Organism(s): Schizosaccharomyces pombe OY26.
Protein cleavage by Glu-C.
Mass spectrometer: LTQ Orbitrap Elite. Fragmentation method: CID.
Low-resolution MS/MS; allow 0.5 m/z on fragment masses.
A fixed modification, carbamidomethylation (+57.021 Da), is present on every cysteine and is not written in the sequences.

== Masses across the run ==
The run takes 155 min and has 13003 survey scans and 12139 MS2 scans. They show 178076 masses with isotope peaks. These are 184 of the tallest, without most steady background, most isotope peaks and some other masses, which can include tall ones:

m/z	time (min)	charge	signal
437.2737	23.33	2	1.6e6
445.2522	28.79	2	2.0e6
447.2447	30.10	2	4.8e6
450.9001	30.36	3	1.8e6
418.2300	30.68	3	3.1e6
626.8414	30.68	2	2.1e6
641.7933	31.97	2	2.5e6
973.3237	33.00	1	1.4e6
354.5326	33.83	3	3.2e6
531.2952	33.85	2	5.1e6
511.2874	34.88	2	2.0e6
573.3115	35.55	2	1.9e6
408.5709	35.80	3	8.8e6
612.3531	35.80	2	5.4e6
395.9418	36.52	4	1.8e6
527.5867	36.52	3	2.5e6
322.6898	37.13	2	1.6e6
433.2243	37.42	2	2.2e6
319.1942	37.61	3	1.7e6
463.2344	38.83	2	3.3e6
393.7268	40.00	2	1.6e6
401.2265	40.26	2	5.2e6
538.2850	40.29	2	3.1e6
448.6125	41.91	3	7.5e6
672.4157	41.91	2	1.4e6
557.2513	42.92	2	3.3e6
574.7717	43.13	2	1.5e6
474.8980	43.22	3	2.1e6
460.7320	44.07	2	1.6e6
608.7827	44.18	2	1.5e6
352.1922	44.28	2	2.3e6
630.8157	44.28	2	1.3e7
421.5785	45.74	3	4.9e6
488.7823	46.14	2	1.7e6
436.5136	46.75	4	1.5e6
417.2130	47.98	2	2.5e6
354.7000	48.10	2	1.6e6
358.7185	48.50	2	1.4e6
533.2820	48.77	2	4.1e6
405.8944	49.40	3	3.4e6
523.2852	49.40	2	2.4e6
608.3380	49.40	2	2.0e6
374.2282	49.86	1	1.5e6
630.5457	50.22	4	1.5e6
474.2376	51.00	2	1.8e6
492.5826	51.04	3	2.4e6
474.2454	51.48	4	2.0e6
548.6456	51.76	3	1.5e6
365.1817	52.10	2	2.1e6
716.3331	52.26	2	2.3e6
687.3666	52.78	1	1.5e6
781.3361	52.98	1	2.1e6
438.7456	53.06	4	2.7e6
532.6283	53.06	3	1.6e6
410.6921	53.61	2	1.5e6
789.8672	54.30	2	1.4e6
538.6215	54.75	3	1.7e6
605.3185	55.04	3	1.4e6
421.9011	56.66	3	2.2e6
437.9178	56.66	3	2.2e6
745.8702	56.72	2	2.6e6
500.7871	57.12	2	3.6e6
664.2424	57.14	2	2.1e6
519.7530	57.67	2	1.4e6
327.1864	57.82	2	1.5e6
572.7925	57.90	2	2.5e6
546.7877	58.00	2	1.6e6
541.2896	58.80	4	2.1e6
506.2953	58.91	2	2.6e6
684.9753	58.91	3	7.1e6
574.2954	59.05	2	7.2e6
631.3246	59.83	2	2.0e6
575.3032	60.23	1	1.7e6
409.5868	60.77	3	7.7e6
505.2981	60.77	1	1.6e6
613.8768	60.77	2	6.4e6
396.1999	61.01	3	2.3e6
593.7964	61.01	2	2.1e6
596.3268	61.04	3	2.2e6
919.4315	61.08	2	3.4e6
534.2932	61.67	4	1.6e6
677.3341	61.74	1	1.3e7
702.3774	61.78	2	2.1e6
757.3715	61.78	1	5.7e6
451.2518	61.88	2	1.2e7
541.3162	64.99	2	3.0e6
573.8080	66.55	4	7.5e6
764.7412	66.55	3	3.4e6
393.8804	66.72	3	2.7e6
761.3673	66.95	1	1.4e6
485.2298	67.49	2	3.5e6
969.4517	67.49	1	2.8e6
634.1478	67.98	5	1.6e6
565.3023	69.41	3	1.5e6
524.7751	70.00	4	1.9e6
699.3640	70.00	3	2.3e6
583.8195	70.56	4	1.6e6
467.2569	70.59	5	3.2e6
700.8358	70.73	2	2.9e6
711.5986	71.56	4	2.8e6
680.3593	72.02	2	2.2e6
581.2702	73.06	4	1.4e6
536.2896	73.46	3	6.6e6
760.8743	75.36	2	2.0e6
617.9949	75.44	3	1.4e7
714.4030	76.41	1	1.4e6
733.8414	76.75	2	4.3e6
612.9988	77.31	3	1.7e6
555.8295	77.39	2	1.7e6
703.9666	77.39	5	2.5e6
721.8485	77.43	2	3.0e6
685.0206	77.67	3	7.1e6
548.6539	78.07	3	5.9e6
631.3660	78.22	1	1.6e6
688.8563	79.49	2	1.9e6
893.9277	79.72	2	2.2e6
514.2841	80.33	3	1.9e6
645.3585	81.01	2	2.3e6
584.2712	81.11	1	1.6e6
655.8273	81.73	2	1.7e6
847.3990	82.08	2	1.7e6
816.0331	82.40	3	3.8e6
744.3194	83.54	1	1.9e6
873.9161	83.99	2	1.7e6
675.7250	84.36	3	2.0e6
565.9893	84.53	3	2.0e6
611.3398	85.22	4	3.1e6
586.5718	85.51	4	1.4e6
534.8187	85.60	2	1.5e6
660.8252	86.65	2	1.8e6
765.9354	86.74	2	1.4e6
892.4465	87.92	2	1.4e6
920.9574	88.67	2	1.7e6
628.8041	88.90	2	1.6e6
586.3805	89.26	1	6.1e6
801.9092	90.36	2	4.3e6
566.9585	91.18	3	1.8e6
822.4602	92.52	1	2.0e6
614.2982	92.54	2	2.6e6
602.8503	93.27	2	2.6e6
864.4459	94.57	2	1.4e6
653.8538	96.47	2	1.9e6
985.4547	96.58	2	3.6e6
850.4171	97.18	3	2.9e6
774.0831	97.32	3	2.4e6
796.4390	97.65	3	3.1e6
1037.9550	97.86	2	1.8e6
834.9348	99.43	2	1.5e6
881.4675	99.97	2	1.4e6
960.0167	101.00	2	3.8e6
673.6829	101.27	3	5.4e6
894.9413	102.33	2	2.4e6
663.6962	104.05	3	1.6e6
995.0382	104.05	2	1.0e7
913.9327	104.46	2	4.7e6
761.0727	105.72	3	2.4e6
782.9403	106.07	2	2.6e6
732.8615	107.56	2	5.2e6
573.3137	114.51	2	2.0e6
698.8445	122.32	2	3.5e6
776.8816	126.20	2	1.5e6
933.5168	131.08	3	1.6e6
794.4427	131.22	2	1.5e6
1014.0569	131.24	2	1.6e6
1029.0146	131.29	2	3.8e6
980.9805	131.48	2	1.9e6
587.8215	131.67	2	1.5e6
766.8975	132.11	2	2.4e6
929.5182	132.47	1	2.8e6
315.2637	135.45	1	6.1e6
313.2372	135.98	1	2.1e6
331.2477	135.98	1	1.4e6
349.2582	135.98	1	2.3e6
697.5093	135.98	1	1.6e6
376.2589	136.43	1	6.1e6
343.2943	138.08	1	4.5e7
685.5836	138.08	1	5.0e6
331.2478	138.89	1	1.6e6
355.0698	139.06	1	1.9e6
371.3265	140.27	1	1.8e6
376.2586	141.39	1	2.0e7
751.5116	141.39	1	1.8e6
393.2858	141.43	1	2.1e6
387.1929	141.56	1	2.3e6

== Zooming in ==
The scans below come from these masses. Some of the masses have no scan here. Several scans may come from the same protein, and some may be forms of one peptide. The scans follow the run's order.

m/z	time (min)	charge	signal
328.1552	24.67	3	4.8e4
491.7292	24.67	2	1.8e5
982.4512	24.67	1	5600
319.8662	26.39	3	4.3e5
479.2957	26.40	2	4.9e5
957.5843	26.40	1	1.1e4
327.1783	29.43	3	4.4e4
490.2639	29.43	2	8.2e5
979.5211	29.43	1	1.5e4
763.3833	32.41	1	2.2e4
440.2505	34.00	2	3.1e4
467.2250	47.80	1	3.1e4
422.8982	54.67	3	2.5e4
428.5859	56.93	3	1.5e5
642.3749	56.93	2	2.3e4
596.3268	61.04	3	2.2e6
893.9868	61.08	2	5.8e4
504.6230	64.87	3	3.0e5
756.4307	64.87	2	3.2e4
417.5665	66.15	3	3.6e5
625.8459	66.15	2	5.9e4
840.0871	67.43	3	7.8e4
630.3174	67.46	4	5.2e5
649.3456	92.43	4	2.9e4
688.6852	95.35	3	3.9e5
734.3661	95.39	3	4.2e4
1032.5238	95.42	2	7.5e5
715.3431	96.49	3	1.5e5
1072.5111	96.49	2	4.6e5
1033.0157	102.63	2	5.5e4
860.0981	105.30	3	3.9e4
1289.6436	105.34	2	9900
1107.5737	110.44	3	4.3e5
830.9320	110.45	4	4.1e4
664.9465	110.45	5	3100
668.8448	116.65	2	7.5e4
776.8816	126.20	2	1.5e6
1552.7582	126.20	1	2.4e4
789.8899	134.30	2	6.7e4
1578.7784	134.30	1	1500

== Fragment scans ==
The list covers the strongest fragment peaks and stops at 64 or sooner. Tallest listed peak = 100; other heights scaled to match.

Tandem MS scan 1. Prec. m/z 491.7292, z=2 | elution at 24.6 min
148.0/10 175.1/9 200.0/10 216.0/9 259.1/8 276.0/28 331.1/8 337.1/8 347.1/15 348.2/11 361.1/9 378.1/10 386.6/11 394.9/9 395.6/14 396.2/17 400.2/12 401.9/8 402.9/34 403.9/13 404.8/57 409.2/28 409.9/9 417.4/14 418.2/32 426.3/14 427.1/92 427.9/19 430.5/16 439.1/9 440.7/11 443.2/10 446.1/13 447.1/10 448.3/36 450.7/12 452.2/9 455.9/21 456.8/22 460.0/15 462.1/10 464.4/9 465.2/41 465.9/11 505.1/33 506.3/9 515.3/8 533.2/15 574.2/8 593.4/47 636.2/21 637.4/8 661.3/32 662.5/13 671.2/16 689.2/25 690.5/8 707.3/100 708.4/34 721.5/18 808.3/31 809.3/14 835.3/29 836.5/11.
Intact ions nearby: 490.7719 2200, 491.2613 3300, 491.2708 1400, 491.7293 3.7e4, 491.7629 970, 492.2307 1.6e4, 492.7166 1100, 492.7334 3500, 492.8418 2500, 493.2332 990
Putative peptide: SSSKDMAKE, 0.99
From: Small ribosomal subunit protein eS7 (rps7, Q10101)
Ion assignments: y1 = 148.0 | b2 = 175.1 | y2-NH3 = 259.1 | y2 = 276.0 | y3 = 347.1 | y6(2+) = 361.1 | y7(2+) = 404.8 | b8(2+) = 418.2 | y8(2+) = 448.3 | b5 = 505.1 | y5 = 593.4 | b6 = 636.2 | b7-H2O = 689.2 | b7 = 707.3 | b7 iso1 = 708.4 | y7 = 808.3 | y7 iso1 = 809.3 | b8 = 835.3 | b8 iso1 = 836.5

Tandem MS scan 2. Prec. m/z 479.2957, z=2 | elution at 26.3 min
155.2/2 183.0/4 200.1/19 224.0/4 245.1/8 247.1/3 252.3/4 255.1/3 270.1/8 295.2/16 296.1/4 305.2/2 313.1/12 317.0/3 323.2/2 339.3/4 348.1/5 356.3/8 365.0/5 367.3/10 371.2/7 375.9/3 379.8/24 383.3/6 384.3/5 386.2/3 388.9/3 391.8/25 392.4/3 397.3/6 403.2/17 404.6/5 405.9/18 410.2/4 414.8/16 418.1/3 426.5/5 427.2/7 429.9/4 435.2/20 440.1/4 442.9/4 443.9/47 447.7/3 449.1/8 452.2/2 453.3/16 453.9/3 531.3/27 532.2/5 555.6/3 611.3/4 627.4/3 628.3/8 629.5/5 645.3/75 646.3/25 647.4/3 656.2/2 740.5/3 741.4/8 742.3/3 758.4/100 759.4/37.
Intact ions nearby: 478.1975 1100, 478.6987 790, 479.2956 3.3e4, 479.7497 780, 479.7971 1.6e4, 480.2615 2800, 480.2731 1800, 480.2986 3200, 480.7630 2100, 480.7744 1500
Putative peptide: AKLNKRVE, 0.99
From: Ribosome-associated molecular chaperone sks2 (sks2, Q10284)
Ion assignments: b2-NH3 = 183.0 | b2 = 200.1 | y2 = 247.1 | b3-H2O = 295.2 | b3 = 313.1 | b6(2+) = 356.3 | y6(2+) = 379.8 | y3-NH3 = 386.2 | y3 = 403.2 | b7(2+) = 405.9 | b4-NH3 = 410.2 | b4 = 427.2 | y7(2+) = 443.9 | y4 = 531.3 | y4 iso1 = 532.2 | y5-H2O = 627.4 | y5-NH3 = 628.3 | y5 = 645.3 | y5 iso1 = 646.3 | y6-NH3 = 741.4 | y6-NH3 iso1 = 742.3 | y6 = 758.4 | y6 iso1 = 759.4

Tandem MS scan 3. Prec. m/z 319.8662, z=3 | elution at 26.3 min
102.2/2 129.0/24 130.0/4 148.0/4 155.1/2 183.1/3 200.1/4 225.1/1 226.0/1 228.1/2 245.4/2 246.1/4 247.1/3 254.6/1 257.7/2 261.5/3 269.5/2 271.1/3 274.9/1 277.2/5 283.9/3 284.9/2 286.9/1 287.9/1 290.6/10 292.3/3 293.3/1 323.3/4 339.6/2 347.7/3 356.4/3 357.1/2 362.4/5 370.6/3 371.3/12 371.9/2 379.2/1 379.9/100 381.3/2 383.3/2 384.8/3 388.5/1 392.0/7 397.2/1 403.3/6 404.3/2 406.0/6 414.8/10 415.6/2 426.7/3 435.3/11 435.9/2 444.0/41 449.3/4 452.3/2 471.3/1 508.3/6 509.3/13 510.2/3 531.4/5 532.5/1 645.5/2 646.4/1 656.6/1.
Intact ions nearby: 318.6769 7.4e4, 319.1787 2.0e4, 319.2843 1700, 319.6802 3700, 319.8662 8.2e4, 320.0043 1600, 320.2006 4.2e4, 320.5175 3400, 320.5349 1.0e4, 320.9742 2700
The same neutral mass as scan 2, in a different charge state and at about the same time. Recurring here: that scan's b2, b6(2+), y3, y4, y5, y6(2+) and y7(2+).
Putative peptide: AKLNKRVE, 0.99
From: Ribosome-associated molecular chaperone sks2 (sks2, Q10284)
Ion assignments: y1 = 148.0 | b2-NH3 = 183.1 | b2 = 200.1 | y5(2+) = 323.3 | b6(2+) = 356.4 | y6(2+) = 379.9 | y3 = 403.3 | y3 iso1 = 404.3 | y7-NH3(2+) or y7-H2O(2+) = 435.3 | y7(2+) = 444.0 | y4 = 531.4 | y4 iso1 = 532.5 | y5 = 645.5 | y5 iso1 = 646.4

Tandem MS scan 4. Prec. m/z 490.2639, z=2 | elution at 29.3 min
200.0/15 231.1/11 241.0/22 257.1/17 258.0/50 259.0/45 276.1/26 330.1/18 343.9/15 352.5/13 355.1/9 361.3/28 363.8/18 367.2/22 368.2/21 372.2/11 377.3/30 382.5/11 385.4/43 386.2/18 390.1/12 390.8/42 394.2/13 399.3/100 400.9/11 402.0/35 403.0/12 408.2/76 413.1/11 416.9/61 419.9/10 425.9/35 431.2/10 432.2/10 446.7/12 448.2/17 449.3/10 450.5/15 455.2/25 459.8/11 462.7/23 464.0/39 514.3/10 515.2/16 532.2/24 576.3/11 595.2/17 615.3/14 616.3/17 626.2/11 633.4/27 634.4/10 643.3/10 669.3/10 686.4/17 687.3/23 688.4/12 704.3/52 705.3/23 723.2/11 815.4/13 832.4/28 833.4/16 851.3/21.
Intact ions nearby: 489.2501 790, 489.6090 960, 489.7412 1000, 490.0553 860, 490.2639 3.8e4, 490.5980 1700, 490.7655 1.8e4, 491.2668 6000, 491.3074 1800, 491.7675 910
Putative peptide: KKQFTAQE, 0.99
From: Ribosome-associated molecular chaperone sks2 (sks2, Q10284)
Ion assignments: b2 = 257.1 | y2 = 276.1 | y3-NH3 = 330.1 | b3-H2O = 367.2 | b3 = 385.4 | b7(2+) = 416.9 | y4 = 448.2 | b4-H2O = 514.3 | b4-NH3 = 515.2 | b4 = 532.2 | y5 = 595.2 | b6-H2O = 686.4 | b6-NH3 = 687.3 | b6-NH3 iso1 = 688.4 | b6 = 704.3 | b6 iso1 = 705.3 | y6 = 723.2 | b7-NH3 = 815.4 | b7 = 832.4 | y7 = 851.3

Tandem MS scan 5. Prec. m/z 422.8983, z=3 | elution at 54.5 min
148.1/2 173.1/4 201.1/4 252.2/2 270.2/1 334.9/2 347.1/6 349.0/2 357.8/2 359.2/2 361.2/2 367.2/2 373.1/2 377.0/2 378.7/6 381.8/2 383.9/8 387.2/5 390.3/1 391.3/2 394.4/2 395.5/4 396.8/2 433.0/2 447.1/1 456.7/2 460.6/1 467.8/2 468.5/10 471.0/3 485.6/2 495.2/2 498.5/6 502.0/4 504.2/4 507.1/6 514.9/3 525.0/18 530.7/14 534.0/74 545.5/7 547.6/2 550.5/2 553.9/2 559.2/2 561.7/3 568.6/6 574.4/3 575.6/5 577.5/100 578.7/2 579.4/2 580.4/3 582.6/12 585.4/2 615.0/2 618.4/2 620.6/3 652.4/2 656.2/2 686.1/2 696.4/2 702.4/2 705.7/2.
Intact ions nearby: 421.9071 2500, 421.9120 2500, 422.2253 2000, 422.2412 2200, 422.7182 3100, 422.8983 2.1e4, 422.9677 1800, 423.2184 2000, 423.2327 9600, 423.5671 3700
Putative peptide: ISAMVLTKM[Oxidation]KE, 0.90 or ISAM[Oxidation]VLTKMKE, 0.10
These differ only in where the modification sits.
From: Ribosome-associated molecular chaperone sks2 (sks2, Q10284)
Ion assignments (best match): y1 = 148.1 | a2 = 173.1 | b2 = 201.1 | y9-H2O(2+) = 525.0 | y9(2+) = 534.0 | y10(2+) = 577.5

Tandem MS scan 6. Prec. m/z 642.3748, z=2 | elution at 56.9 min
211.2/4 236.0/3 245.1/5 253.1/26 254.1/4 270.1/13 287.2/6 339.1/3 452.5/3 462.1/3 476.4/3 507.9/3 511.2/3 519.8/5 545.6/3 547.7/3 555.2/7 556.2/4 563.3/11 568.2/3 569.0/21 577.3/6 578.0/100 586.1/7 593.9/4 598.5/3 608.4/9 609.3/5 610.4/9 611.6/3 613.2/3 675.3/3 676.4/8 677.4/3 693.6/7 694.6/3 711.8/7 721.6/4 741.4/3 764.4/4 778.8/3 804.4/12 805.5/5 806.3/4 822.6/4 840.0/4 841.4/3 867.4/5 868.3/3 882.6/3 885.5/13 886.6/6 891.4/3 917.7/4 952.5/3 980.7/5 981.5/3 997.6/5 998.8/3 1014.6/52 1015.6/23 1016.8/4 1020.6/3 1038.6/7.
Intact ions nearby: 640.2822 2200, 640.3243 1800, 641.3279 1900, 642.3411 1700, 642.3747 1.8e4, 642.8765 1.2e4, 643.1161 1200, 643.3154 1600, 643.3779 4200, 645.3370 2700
Putative peptide: LRPLQITSARE, 0.99
From: Small ribosomal subunit protein eS7 (rps7, Q10101)
Ion assignments: b2-NH3 = 253.1 | b2 = 270.1 | y2-NH3 = 287.2 | y5 = 563.3 | b10(2+) = 569.0 | b5 = 608.4 | b5 iso1 = 609.3 | y6 = 676.4 | y6 iso1 = 677.4 | b6 = 721.6 | y7 = 804.4 | b7 = 822.6 | b9 = 980.7 | b9 iso1 = 981.5 | y9-NH3 = 997.6 | y9-NH3 iso1 = 998.8 | y9 = 1014.6 | y9 iso1 = 1015.6

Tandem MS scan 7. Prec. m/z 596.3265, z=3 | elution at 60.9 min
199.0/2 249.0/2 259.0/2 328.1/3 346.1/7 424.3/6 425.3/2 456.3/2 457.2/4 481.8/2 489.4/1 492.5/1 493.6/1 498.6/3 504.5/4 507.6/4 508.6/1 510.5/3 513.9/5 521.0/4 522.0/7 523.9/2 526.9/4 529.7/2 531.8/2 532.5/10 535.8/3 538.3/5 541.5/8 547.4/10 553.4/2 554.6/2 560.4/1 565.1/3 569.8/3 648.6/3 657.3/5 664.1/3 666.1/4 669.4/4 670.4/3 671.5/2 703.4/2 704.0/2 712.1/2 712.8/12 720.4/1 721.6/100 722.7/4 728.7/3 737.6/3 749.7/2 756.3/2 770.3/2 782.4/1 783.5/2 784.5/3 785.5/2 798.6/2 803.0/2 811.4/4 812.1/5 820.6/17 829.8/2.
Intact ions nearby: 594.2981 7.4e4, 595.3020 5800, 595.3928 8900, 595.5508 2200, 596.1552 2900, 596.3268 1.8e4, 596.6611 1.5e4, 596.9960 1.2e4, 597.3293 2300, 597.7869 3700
Putative peptide: [Acetyl]-SALNKIVKRSSSQPTE, 0.99
From: Small ribosomal subunit protein eS7 (rps7, Q10101)
Ion assignments: y3-H2O = 328.1 | y3 = 346.1 | b9(2+) = 526.9 | b5-H2O = 538.3 | b15(3+) or y15-H2O(3+) = 547.4 | b6 = 669.4 | b13-H2O(2+) or b13-NH3(2+) = 712.8 | b13(2+) = 721.6 | y13(2+) = 737.6 | b15(2+) or y15-H2O(2+) = 820.6

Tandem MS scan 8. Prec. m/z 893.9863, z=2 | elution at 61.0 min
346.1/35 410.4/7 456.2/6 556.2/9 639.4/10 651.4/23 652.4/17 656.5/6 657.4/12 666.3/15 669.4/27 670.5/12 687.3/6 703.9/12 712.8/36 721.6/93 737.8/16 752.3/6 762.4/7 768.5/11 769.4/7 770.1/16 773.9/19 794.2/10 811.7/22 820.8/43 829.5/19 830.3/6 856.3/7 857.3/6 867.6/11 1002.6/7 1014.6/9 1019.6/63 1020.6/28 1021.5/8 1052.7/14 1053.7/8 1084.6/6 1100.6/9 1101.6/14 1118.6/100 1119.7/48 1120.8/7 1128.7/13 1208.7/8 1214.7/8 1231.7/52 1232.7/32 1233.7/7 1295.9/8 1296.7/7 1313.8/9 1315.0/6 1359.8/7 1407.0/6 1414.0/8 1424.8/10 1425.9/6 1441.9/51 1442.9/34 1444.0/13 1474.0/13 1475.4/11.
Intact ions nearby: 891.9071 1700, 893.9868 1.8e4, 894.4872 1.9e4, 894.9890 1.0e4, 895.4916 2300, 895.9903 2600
The same neutral mass as scan 7, at another charge and at about the same time. The peaks in common include that scan's b6, b13(2+) and y3.
Putative peptide: [Acetyl]-SALNKIVKRSSSQPTE, 0.99
From: Small ribosomal subunit protein eS7 (rps7, Q10101)
Ion assignments: y3 = 346.1 | b4-H2O = 410.4 | y4-H2O = 456.2 | b5 = 556.2 | b6-H2O = 651.4 | b12(2+) = 657.4 | b6 = 669.4 | b6 iso1 = 670.5 | b13(2+) = 721.6 | b7 = 768.5 | b7 iso1 = 769.4 | b14(2+) = 770.1 | y14(2+) = 794.2 | b15(2+) or y15-H2O(2+) = 820.8 | y15(2+) = 829.5 | y9-NH3 = 1002.6 | y9 = 1019.6 | y9 iso1 = 1020.6 | b9 = 1052.7 | b9 iso1 = 1053.7 | y10-H2O = 1100.6 | y10-NH3 = 1101.6 | y10 = 1118.6 | y10 iso1 = 1119.7 | b11-H2O = 1208.7 | y11-NH3 = 1214.7 | y11 = 1231.7 | y11 iso1 = 1232.7 | b12 = 1313.8 | y12 = 1359.8 | b13-NH3 = 1424.8 | b13-NH3 iso1 = 1425.9 | b13 = 1441.9 | b13 iso1 = 1442.9 | y13 = 1474.0

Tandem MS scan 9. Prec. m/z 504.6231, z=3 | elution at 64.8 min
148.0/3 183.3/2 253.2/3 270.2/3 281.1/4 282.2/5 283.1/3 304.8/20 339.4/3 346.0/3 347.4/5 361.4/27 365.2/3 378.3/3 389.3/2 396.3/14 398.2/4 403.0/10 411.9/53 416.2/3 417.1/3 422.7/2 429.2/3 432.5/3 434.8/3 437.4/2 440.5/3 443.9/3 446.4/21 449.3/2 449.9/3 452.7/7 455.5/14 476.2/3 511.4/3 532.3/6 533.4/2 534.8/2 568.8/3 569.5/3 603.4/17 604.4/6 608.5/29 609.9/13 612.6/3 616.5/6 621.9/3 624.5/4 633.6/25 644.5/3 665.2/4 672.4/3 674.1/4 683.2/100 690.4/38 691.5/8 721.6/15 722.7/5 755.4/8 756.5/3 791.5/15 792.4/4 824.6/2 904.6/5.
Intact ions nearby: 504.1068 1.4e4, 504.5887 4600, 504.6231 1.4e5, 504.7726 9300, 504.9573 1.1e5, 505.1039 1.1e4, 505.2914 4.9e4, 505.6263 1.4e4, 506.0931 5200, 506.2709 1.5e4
Compared with scan 6, this peptide measures about 228.11 Da heavier. Recurring here: scan 6's b2, b5 and b6. Shifted by that mass, divided by the ion's charge: scan 6's b10(2+) to 683.2 (b12(2+) here), y5 to 791.5 (y7 here), y6 to 904.6 (y8 here).
Putative peptide: LRPLQITSAREVE, 0.99
From: Small ribosomal subunit protein eS7 (rps7, Q10101)
Ion assignments: b2-NH3 = 253.2 | b2 = 270.2 | b5(2+) = 304.8 | b6(2+) = 361.4 | y7(2+) = 396.3 | b7-H2O(2+) = 403.0 | b7(2+) = 411.9 | b8-H2O(2+) = 446.4 | b8(2+) = 455.5 | y4 = 532.3 | y4 iso1 = 533.4 | y5 = 603.4 | y5 iso1 = 604.4 | b5 = 608.5 | y11(2+) = 621.9 | b11(2+) = 633.6 | b12(2+) = 683.2 | y6 = 690.4 | y6 iso1 = 691.5 | b6 = 721.6 | b6 iso1 = 722.7 | y7 = 791.5 | y7 iso1 = 792.4 | y8 = 904.6

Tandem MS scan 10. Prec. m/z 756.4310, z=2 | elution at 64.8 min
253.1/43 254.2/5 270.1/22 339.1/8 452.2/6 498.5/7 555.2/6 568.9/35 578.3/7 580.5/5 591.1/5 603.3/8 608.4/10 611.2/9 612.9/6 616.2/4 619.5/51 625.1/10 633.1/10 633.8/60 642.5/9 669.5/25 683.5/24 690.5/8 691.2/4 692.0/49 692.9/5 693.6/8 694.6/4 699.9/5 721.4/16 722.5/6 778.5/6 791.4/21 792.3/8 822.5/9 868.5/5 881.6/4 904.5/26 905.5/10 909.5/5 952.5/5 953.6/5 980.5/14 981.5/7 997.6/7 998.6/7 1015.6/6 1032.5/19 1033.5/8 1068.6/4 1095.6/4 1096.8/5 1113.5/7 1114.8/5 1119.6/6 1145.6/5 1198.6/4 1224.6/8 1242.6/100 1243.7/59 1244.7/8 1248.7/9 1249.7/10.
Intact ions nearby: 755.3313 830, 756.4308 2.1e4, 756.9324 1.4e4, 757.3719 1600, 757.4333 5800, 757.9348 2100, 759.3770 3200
The same neutral mass as scan 9, at another charge and at about the same time. Shared peaks include that scan's b2, b5, b6, b11(2+), y5, y6, y7 and y8.
Putative peptide: LRPLQITSAREVE, 0.99
From: Small ribosomal subunit protein eS7 (rps7, Q10101)
Ion assignments: b2-NH3 = 253.1 | b2 = 270.1 | a3 = 339.1 | a4 = 452.2 | b10(2+) = 568.9 | a5 = 580.5 | y5 = 603.3 | b5 = 608.4 | b11(2+) = 633.8 | y6 = 690.5 | y12(2+) = 699.9 | b6 = 721.4 | b6 iso1 = 722.5 | y7 = 791.4 | y7 iso1 = 792.3 | b7 = 822.5 | a8 = 881.6 | y8 = 904.5 | y8 iso1 = 905.5 | b8 = 909.5 | b9 = 980.5 | b9 iso1 = 981.5 | y9-NH3 = 1015.6 | y9 = 1032.5 | y9 iso1 = 1033.5 | b10-NH3 = 1119.6 | y10 = 1145.6 | y11-H2O = 1224.6 | y11 = 1242.6 | y11 iso1 = 1243.7 | b11-NH3 = 1248.7

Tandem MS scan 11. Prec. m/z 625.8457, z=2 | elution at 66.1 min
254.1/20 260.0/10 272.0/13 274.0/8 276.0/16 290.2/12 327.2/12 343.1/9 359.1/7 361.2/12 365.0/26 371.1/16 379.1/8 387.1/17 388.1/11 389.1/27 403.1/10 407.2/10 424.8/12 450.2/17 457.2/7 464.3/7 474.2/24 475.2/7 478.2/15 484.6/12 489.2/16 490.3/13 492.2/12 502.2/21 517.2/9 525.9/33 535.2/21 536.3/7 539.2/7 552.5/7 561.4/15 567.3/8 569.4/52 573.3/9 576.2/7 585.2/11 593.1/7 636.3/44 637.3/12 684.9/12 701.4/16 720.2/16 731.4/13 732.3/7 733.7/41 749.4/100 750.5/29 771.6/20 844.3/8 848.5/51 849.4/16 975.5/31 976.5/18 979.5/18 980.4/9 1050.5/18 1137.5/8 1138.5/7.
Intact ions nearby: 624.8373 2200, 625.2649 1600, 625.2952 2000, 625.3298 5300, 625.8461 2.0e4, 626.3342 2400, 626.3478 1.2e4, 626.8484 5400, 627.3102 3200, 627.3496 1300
Putative peptide: ISAMVLTKMKE, 0.99
From: Ribosome-associated molecular chaperone sks2 (sks2, Q10284)
Ion assignments: b3-H2O = 254.1 | b3 = 272.0 | y2 = 276.0 | y3-H2O = 389.1 | b4 = 403.1 | y3 = 407.2 | y7(2+) = 424.8 | a5 = 474.2 | b5 = 502.2 | y9(2+) = 525.9 | y4 = 535.2 | y4 iso1 = 536.3 | b10(2+) = 552.5 | y10(2+) = 569.4 | y5 = 636.3 | y5 iso1 = 637.3 | y6-H2O = 731.4 | y6 = 749.4 | y6 iso1 = 750.5 | b8 = 844.3 | y7 = 848.5 | y7 iso1 = 849.4 | b9 = 975.5 | b9 iso1 = 976.5 | y8 = 979.5 | y8 iso1 = 980.4 | y9 = 1050.5 | y10 = 1137.5

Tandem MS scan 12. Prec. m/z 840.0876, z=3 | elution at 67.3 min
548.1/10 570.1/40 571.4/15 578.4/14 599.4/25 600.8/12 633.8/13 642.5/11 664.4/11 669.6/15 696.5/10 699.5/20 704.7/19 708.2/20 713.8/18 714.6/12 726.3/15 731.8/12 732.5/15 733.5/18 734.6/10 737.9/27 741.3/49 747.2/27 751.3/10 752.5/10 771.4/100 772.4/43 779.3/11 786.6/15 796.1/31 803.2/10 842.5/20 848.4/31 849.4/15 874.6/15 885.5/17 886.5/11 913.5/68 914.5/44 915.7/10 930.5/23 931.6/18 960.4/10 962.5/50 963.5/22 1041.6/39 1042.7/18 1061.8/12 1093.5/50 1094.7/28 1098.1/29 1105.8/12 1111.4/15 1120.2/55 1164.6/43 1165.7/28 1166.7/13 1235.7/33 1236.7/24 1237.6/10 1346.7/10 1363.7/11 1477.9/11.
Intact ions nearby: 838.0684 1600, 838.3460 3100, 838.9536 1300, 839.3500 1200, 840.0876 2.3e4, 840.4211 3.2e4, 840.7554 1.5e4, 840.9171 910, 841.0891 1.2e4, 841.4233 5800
Putative peptide: TERLVGDAAKNQAAMNPRNTVFD, 0.99
From: Ribosome-associated molecular chaperone sks2 (sks2, Q10284)
Ion assignments: a5 = 571.4 | b11(2+) or y5-NH3 = 578.4 | b5 = 599.4 | b12(2+) = 642.5 | b14(2+) or b20(3+) = 713.8 | y6 = 751.3 | b7 = 771.4 | b7 iso1 = 772.4 | b15(2+) = 779.3 | b22(3+) = 796.1 | b8 = 842.5 | y7 = 848.4 | y7 iso1 = 849.4 | y16(2+) = 874.6 | a9 = 885.5 | b9 = 913.5 | b9 iso1 = 914.5 | y18(2+) = 960.4 | y8 = 962.5 | y8 iso1 = 963.5 | b10 = 1041.6 | b10 iso1 = 1042.7 | y9 = 1093.5 | y9 iso1 = 1094.7 | y10 = 1164.6 | y10 iso1 = 1165.7 | y11 = 1235.7 | y11 iso1 = 1236.7 | y12-NH3 = 1346.7 | y12 = 1363.7 | y13 = 1477.9

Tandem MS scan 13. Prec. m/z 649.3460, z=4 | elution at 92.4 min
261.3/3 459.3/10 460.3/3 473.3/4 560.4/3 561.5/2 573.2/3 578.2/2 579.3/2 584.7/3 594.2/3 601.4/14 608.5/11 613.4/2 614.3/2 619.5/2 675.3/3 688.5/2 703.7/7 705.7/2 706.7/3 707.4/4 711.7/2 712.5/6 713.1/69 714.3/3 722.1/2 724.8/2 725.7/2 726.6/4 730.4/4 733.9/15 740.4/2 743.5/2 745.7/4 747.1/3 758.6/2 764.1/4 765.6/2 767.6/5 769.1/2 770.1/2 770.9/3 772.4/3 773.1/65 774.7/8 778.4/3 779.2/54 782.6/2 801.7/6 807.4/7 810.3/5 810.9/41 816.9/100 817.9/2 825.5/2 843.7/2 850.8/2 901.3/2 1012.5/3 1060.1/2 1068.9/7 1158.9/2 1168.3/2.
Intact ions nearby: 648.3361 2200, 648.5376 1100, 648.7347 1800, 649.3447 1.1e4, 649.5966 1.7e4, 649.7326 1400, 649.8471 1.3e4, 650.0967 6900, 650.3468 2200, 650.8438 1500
Putative peptide: TQKDIKHWPFKVIDNN[Deamidated]GIPTIE, 0.55 or TQKDIKHWPFKVIDN[Deamidated]NGIPTIE, 0.25
These differ only in where the modification sits.
From: Ribosome-associated molecular chaperone sks2 (sks2, Q10284), if the peptide is right
Ion assignments (best match): y2 = 261.3 | y4 = 459.3 | y4 iso1 = 460.3 | b4 = 473.3 | b11(2+) = 705.7 | b18(3+) = 713.1 | b20(3+) or y14(2+) = 779.2 | b21(3+) = 816.9

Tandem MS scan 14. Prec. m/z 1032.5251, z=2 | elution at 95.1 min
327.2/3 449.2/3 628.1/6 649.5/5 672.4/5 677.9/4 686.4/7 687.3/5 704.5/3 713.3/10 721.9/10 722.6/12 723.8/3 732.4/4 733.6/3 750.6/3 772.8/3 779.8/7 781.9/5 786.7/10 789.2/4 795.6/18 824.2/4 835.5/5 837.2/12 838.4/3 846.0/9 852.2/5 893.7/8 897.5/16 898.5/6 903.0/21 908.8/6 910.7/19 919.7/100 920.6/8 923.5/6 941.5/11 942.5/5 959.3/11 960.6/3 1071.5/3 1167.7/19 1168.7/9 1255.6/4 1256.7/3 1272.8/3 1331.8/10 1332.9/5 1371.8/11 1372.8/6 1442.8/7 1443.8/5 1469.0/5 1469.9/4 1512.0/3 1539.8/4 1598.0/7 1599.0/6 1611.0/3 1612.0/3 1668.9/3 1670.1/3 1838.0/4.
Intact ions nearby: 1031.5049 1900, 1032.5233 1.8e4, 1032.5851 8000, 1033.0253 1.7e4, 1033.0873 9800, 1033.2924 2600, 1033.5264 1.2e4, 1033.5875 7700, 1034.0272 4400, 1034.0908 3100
Putative peptide: IIPNDQGARTTPSFVAFTE, 0.99
From: Ribosome-associated molecular chaperone sks2 (sks2, Q10284)
Ion assignments: y4-H2O = 449.2 | y6 = 713.3 | y8 = 897.5 | y8 iso1 = 898.5 | y17-H2O(2+) = 910.7 | y17(2+) = 919.7 | b18(2+) = 959.3 | b11 = 1167.7 | b11 iso1 = 1168.7 | y11 = 1255.6 | y11 iso1 = 1256.7 | y14 = 1512.0 | b15 = 1598.0 | b15 iso1 = 1599.0 | b16 = 1668.9 | b16 iso1 = 1670.1 | y17 = 1838.0

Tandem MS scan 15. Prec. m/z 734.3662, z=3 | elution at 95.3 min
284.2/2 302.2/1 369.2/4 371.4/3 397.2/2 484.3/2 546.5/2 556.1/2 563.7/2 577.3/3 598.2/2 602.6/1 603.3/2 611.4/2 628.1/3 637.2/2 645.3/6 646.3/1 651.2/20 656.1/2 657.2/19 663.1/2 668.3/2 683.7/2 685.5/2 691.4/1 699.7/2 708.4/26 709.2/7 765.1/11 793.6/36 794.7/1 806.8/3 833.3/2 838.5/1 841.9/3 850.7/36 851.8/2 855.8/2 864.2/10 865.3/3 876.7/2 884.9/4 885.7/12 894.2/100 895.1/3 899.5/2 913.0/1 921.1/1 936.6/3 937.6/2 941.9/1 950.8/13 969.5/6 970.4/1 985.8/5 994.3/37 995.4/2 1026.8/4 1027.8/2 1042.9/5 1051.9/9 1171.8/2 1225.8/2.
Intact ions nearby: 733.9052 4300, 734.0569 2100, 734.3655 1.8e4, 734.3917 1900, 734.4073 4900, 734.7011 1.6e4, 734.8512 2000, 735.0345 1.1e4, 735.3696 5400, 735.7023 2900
Putative peptide: VDSLSNGIDFSSSITRARFE, 0.99
From: Ribosome-associated molecular chaperone sks2 (sks2, Q10284)
Ion assignments: b4-H2O = 397.2 | y10(2+) = 577.3 | b6-H2O = 598.2 | a7 = 645.3 | y11(2+) = 651.2 | y18-H2O(3+) = 657.2 | y12(2+) = 708.4 | y13(2+) = 765.1 | y14(2+) = 793.6 | y15(2+) = 850.7 | y16-H2O(2+) = 884.9 | y16-NH3(2+) = 885.7 | y16(2+) = 894.2 | y17(2+) = 950.8 | y18(2+) = 994.3 | y19(2+) = 1051.9

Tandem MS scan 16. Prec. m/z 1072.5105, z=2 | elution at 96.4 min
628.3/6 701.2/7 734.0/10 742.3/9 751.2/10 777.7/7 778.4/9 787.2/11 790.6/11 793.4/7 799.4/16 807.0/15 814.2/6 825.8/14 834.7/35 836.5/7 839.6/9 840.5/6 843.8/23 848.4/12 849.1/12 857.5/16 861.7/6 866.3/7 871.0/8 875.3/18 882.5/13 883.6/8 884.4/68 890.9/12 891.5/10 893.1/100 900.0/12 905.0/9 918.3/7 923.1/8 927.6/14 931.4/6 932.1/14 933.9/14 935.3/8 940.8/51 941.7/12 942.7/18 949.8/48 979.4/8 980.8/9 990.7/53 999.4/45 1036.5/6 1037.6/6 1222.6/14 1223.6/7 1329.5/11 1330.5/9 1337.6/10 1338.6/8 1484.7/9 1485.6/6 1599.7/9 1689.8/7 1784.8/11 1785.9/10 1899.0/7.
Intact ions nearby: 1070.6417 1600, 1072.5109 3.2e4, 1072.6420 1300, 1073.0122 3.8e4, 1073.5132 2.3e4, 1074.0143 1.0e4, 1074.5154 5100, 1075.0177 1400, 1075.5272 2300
Putative peptide: VLATAGDTHLGGEDFDNALVE, 0.99
From: Ribosome-associated molecular chaperone sks2 (sks2, Q10284)
Ion assignments: b7 = 628.3 | a8 = 701.2 | b9-H2O = 848.4 | b17(2+) = 857.5 | b9 = 866.3 | b18(2+) = 893.1 | y18(2+) = 931.4 | b19(2+) = 949.8 | b10 = 979.4 | b20(2+) = 999.4 | b11 = 1036.5 | b13 = 1222.6 | b13 iso1 = 1223.6 | b14 = 1337.6 | b14 iso1 = 1338.6 | b15 = 1484.7 | b15 iso1 = 1485.6 | b16 = 1599.7 | b18 = 1784.8 | b18 iso1 = 1785.9

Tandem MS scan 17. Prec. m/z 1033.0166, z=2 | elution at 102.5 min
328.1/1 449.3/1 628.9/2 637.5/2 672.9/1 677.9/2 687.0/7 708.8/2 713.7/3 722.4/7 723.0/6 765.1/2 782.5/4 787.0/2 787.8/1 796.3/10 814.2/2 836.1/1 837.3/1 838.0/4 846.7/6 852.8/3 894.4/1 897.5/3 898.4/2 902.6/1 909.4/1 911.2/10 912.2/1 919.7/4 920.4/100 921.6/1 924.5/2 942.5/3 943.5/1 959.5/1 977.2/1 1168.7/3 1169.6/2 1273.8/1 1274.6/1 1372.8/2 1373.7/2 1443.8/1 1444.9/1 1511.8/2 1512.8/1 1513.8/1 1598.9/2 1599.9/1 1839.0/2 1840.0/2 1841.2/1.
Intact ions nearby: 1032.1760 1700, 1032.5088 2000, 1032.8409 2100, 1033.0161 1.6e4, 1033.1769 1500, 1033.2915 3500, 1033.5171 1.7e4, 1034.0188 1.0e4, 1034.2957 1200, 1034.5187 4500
Putative peptide: IIPN[Deamidated]DQGARTTPSFVAFTE, 0.55 or IIPNDQ[Deamidated]GARTTPSFVAFTE, 0.25
These differ only in where the modification sits.
From: Ribosome-associated molecular chaperone sks2 (sks2, Q10284), if the peptide is right
Ion assignments (best match): b7-NH3 = 722.4 | y8 = 897.5 | y8 iso1 = 898.4 | y17-H2O(2+) = 911.2 | y17(2+) = 920.4 | b11 = 1168.7 | b11 iso1 = 1169.6 | y14 = 1511.8 | y14 iso1 = 1512.8 | b15 = 1598.9 | b15 iso1 = 1599.9

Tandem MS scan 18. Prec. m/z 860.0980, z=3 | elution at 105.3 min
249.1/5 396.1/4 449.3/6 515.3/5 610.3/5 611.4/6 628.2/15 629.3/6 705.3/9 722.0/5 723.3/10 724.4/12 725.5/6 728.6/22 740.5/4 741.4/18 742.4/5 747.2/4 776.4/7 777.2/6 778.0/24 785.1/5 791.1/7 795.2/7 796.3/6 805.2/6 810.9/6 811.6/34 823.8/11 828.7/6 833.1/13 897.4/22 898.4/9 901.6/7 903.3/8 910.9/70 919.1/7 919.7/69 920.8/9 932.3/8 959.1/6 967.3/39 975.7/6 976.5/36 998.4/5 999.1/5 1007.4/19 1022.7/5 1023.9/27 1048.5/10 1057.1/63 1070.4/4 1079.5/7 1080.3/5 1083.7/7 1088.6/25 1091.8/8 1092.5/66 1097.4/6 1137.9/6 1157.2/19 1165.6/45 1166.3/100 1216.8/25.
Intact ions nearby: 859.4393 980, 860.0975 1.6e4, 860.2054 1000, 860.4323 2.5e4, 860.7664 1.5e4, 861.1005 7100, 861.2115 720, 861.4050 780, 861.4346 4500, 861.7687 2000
Putative peptide: TANVEIIPNDQGARTTPSFVAFTE, 0.90
From: Ribosome-associated molecular chaperone sks2 (sks2, Q10284)
Ion assignments: y2 = 249.1 | y3 = 396.1 | y4-H2O = 449.3 | b5 = 515.3 | b6-H2O = 610.3 | b6-NH3 = 611.4 | b6 = 628.2 | b6 iso1 = 629.3 | b7-H2O = 723.3 | b7-NH3 = 724.4 | b7-NH3 iso1 = 725.5 | b14(2+) = 740.5 | b7 = 741.4 | b7 iso1 = 742.4 | b15(2+) = 791.1 | y8 = 897.4 | y8 iso1 = 898.4 | y17(2+) = 919.7 | y18(2+) = 976.5 | y9 = 998.4 | b19(2+) = 1007.4 | b21(2+) = 1092.5 | b22(2+) = 1165.6

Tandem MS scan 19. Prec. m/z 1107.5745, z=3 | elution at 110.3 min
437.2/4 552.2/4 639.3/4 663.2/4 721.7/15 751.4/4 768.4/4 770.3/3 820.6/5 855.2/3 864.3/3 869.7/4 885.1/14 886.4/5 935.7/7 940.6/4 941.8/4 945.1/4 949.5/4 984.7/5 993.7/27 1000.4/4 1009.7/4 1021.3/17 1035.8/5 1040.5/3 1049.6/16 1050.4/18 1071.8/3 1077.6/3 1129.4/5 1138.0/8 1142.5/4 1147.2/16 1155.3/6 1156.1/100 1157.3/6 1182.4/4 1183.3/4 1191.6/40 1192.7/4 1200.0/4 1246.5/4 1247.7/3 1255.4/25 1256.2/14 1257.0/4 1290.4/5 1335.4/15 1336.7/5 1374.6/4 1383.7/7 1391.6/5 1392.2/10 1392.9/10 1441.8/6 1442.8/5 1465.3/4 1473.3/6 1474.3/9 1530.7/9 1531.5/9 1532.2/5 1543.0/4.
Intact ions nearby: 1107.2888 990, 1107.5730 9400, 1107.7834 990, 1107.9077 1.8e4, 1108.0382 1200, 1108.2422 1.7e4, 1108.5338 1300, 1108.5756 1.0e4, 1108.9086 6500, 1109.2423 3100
Against scan 8, this peptide measures about 1533.74 Da heavier. Shared peaks include scan 8's b7, b13 and b13(2+).
Putative peptide: [Acetyl]-SALNKIVKRSSSQPTETDLLVAQCLYDLE, 0.98
From: Small ribosomal subunit protein eS7 (rps7, Q10101)
Ion assignments: b13(2+) = 721.7 | b7-NH3 = 751.4 | b7 = 768.4 | b15(2+) = 820.6 | b16(2+) or y23(3+) = 885.1 | b17(2+) = 935.7 | b27(3+) = 1021.3 | b19(2+) = 1049.6 | b21(2+) = 1156.1 | b22(2+) = 1191.6 | b23(2+) = 1255.4 | b24(2+) = 1335.4 | y11 = 1336.7 | b25(2+) = 1392.2 | b13 = 1441.8 | b13 iso1 = 1442.8 | b26(2+) = 1473.3 | b27(2+) = 1530.7

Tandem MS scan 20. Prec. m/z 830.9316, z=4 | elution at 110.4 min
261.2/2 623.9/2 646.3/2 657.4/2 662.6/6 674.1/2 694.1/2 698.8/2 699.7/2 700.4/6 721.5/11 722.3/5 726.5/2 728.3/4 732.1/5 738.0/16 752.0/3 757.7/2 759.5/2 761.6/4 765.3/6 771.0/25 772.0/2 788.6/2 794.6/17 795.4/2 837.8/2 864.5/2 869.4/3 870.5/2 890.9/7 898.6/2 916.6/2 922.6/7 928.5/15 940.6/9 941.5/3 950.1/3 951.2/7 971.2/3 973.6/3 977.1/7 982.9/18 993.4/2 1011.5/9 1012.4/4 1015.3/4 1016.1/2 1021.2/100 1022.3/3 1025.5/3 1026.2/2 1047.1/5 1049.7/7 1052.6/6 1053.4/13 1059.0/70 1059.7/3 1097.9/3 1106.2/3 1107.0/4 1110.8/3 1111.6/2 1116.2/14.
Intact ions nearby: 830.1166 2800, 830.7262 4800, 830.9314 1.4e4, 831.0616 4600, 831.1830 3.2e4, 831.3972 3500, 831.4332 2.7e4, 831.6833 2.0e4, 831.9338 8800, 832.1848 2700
The same neutral mass as scan 19, in a different charge state and at about the same time. Recurring here: scan 19's b13(2+), b19(2+) and b27(3+).
Putative peptide: [Acetyl]-SALNKIVKRSSSQPTETDLLVAQCLYDLE, 0.98
From: Small ribosomal subunit protein eS7 (rps7, Q10101)
Ion assignments: b13(2+) = 721.5 | b20(3+) = 738.0 | b21(3+) = 771.0 | b22(3+) = 794.6 | b25(3+) = 928.5 | y7 = 940.6 | y7 iso1 = 941.5 | b26(3+) = 982.9 | y8 = 1011.5 | y8 iso1 = 1012.4 | b27(3+) = 1021.2 | b19(2+) = 1049.7 | b9 = 1052.6 | b28(3+) = 1059.0 | b20(2+) = 1106.2

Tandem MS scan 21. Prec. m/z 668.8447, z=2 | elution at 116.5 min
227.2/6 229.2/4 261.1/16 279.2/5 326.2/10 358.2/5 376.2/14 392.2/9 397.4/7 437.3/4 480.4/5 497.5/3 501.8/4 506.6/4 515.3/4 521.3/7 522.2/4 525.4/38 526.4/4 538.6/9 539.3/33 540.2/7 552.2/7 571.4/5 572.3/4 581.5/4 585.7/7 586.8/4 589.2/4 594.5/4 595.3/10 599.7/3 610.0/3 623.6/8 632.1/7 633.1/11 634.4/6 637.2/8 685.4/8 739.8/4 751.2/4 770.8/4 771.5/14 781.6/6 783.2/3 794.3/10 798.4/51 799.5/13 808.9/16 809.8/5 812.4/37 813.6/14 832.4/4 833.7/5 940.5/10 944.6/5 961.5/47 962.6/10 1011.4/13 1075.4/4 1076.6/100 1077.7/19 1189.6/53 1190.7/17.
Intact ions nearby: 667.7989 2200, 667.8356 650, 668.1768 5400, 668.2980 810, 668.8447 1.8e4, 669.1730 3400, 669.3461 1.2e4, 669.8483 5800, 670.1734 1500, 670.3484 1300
Putative peptide: LLVAQCLYDLE, 0.99
From: Small ribosomal subunit protein eS7 (rps7, Q10101)
Ion assignments: b2 = 227.2 | y2 = 261.1 | b3 = 326.2 | y3-H2O = 358.2 | y3 = 376.2 | b4 = 397.4 | y4-H2O = 521.3 | b5 = 525.4 | b5 iso1 = 526.4 | y4 = 539.3 | y4 iso1 = 540.2 | y5-H2O = 634.4 | b6 = 685.4 | y6-H2O = 794.3 | b7 = 798.4 | b7 iso1 = 799.5 | y6 = 812.4 | y7 = 940.5 | b8-NH3 = 944.6 | b8 = 961.5 | b8 iso1 = 962.6 | y8 = 1011.4 | b9 = 1076.6 | b9 iso1 = 1077.7 | b10 = 1189.6 | b10 iso1 = 1190.7

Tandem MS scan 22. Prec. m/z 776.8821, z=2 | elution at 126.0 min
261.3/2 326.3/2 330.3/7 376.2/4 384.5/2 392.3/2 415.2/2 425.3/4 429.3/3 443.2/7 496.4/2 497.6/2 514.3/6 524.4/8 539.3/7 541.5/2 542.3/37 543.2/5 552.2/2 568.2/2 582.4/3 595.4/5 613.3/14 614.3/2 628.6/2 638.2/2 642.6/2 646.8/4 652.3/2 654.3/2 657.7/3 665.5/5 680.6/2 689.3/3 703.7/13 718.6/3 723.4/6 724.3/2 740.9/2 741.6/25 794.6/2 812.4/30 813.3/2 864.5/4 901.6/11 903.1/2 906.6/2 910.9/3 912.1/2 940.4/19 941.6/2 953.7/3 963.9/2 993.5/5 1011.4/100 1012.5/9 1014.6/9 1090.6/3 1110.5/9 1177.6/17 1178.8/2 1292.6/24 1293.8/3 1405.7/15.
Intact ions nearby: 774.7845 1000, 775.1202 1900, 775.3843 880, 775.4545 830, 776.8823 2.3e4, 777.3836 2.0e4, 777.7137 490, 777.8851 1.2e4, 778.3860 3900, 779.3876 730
Compared with scan 21, this peptide measures about 216.07 Da heavier. The peaks in common include scan 21's y2, y3, y4, y6, y7 and y8. Shifted by that mass: that scan's b2 to 443.2 (b4 here), b3 to 542.3 (b5 here), b4 to 613.3 (b6 here), b5 to 741.6 (b7 here), b6 to 901.6 (b8 here).
Putative peptide: TDLLVAQCLYDLE, 0.99
From: Small ribosomal subunit protein eS7 (rps7, Q10101)
Ion assignments: y2 = 261.3 | b3 = 330.3 | y3 = 376.2 | a4 = 415.2 | b4-H2O = 425.3 | b4 = 443.2 | a5 = 514.3 | b5-H2O = 524.4 | y4 = 539.3 | b5 = 542.3 | b5 iso1 = 543.2 | b6-H2O = 595.4 | b6 = 613.3 | b6 iso1 = 614.3 | y5 = 652.3 | b7-H2O = 723.4 | b7 = 741.6 | y6 = 812.4 | y6 iso1 = 813.3 | b8 = 901.6 | y7 = 940.4 | y7 iso1 = 941.6 | y8-H2O = 993.5 | y8 = 1011.4 | y8 iso1 = 1012.5 | b9 = 1014.6 | y9 = 1110.5 | b10 = 1177.6 | b10 iso1 = 1178.8 | b11 = 1292.6 | b11 iso1 = 1293.8 | b12 = 1405.7

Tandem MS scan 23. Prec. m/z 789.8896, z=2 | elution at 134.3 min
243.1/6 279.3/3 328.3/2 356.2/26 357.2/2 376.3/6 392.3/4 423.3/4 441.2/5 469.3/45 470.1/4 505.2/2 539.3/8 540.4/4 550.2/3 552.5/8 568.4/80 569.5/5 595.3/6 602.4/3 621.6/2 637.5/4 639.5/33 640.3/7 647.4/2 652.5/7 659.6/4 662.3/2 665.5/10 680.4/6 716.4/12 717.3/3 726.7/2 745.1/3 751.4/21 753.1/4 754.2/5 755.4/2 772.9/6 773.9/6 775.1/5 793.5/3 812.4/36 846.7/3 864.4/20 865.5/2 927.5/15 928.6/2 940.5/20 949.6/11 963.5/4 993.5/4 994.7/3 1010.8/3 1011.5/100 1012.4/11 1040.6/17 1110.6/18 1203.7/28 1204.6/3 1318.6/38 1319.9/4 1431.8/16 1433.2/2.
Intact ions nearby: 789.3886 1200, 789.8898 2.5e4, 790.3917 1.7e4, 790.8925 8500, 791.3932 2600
Relative to scan 22, the neutral mass is about 26.01 Da heavier. Shared peaks include that scan's y3, y4, y5, y6, y7, y8 and y9. Moved by the same mass: that scan's b3 to 356.2, b4 to 469.3, b5 to 568.4, b6 to 639.5, b8 to 927.5.
Putative peptide: [Delta:H(2)C(2)]-TDLLVAQCLYDLE, 0.90
From: Small ribosomal subunit protein eS7 (rps7, Q10101)
Ion assignments: b2 = 243.1 | a3 = 328.3 | b3 = 356.2 | b3 iso1 = 357.2 | y3 = 376.3 | b4 = 469.3 | b4 iso1 = 470.1 | y4 = 539.3 | b5 = 568.4 | b5 iso1 = 569.5 | b6 = 639.5 | y5 = 652.5 | y6 = 812.4 | b8 = 927.5 | b8 iso1 = 928.6 | y7 = 940.5 | y8-H2O = 993.5 | y8 = 1011.5 | y8 iso1 = 1012.4 | b9 = 1040.6 | y9 = 1110.6 | b10 = 1203.7 | b10 iso1 = 1204.6 | b11 = 1318.6 | b12 = 1431.8

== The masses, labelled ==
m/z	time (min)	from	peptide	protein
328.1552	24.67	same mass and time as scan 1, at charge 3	SSSKDMAKE	rps7
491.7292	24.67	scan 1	SSSKDMAKE	rps7
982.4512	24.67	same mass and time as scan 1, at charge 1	SSSKDMAKE	rps7
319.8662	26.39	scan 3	AKLNKRVE	sks2
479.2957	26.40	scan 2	AKLNKRVE	sks2
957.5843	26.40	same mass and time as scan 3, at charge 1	AKLNKRVE	sks2
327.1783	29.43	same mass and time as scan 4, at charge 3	KKQFTAQE	sks2
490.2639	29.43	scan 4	KKQFTAQE	sks2
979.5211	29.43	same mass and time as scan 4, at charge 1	KKQFTAQE	sks2
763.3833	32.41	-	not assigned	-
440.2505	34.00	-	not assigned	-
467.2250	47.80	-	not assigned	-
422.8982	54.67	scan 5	ISAMVLTKM[Oxidation]KE (site uncertain)	sks2
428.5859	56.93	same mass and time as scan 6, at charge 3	LRPLQITSARE	rps7
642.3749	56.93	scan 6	LRPLQITSARE	rps7
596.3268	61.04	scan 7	[Acetyl]-SALNKIVKRSSSQPTE	rps7
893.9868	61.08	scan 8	[Acetyl]-SALNKIVKRSSSQPTE	rps7
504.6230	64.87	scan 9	LRPLQITSAREVE	rps7
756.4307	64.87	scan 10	LRPLQITSAREVE	rps7
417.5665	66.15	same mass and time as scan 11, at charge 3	ISAMVLTKMKE	sks2
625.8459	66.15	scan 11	ISAMVLTKMKE	sks2
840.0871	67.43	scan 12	TERLVGDAAKNQAAMNPRNTVFD	sks2
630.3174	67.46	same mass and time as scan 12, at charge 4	TERLVGDAAKNQAAMNPRNTVFD	sks2
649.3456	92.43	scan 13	TQKDIKHWPFKVIDNN[Deamidated]GIPTIE (uncertain)	sks2, if the peptide is right
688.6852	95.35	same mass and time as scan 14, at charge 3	IIPNDQGARTTPSFVAFTE	sks2
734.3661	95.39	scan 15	VDSLSNGIDFSSSITRARFE	sks2
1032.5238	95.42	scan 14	IIPNDQGARTTPSFVAFTE	sks2
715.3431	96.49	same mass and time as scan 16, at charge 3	VLATAGDTHLGGEDFDNALVE	sks2
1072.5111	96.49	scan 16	VLATAGDTHLGGEDFDNALVE	sks2
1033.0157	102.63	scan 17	IIPN[Deamidated]DQGARTTPSFVAFTE (uncertain)	sks2, if the peptide is right
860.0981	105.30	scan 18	TANVEIIPNDQGARTTPSFVAFTE	sks2
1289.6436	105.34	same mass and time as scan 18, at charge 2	TANVEIIPNDQGARTTPSFVAFTE	sks2
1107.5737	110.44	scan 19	[Acetyl]-SALNKIVKRSSSQPTETDLLVAQCLYDLE	rps7
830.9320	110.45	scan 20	[Acetyl]-SALNKIVKRSSSQPTETDLLVAQCLYDLE	rps7
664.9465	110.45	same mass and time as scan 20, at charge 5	[Acetyl]-SALNKIVKRSSSQPTETDLLVAQCLYDLE	rps7
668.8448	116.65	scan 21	LLVAQCLYDLE	rps7
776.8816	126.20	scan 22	TDLLVAQCLYDLE	rps7
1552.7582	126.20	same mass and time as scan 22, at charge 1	TDLLVAQCLYDLE	rps7
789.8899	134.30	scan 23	[Delta:H(2)C(2)]-TDLLVAQCLYDLE	rps7
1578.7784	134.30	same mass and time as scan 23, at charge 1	[Delta:H(2)C(2)]-TDLLVAQCLYDLE	rps7

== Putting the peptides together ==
- Scans 1, 6, 7, 8, 9, 10, 19, 20, 21, 22 and 23: 7 peptides of Small ribosomal subunit protein eS7 (rps7, Q10101). These scans cover residues 2-52 of its 195 residues.
- Scans 2, 3, 4, 5, 11, 12, 14, 15, 16 and 18: 8 peptides of Ribosome-associated molecular chaperone sks2 (sks2, Q10284). These scans cover residues 25-71, 113-131, 135-142, 221-241 and 286-305 of its 613 residues. Scans 13 and 17 may belong here too.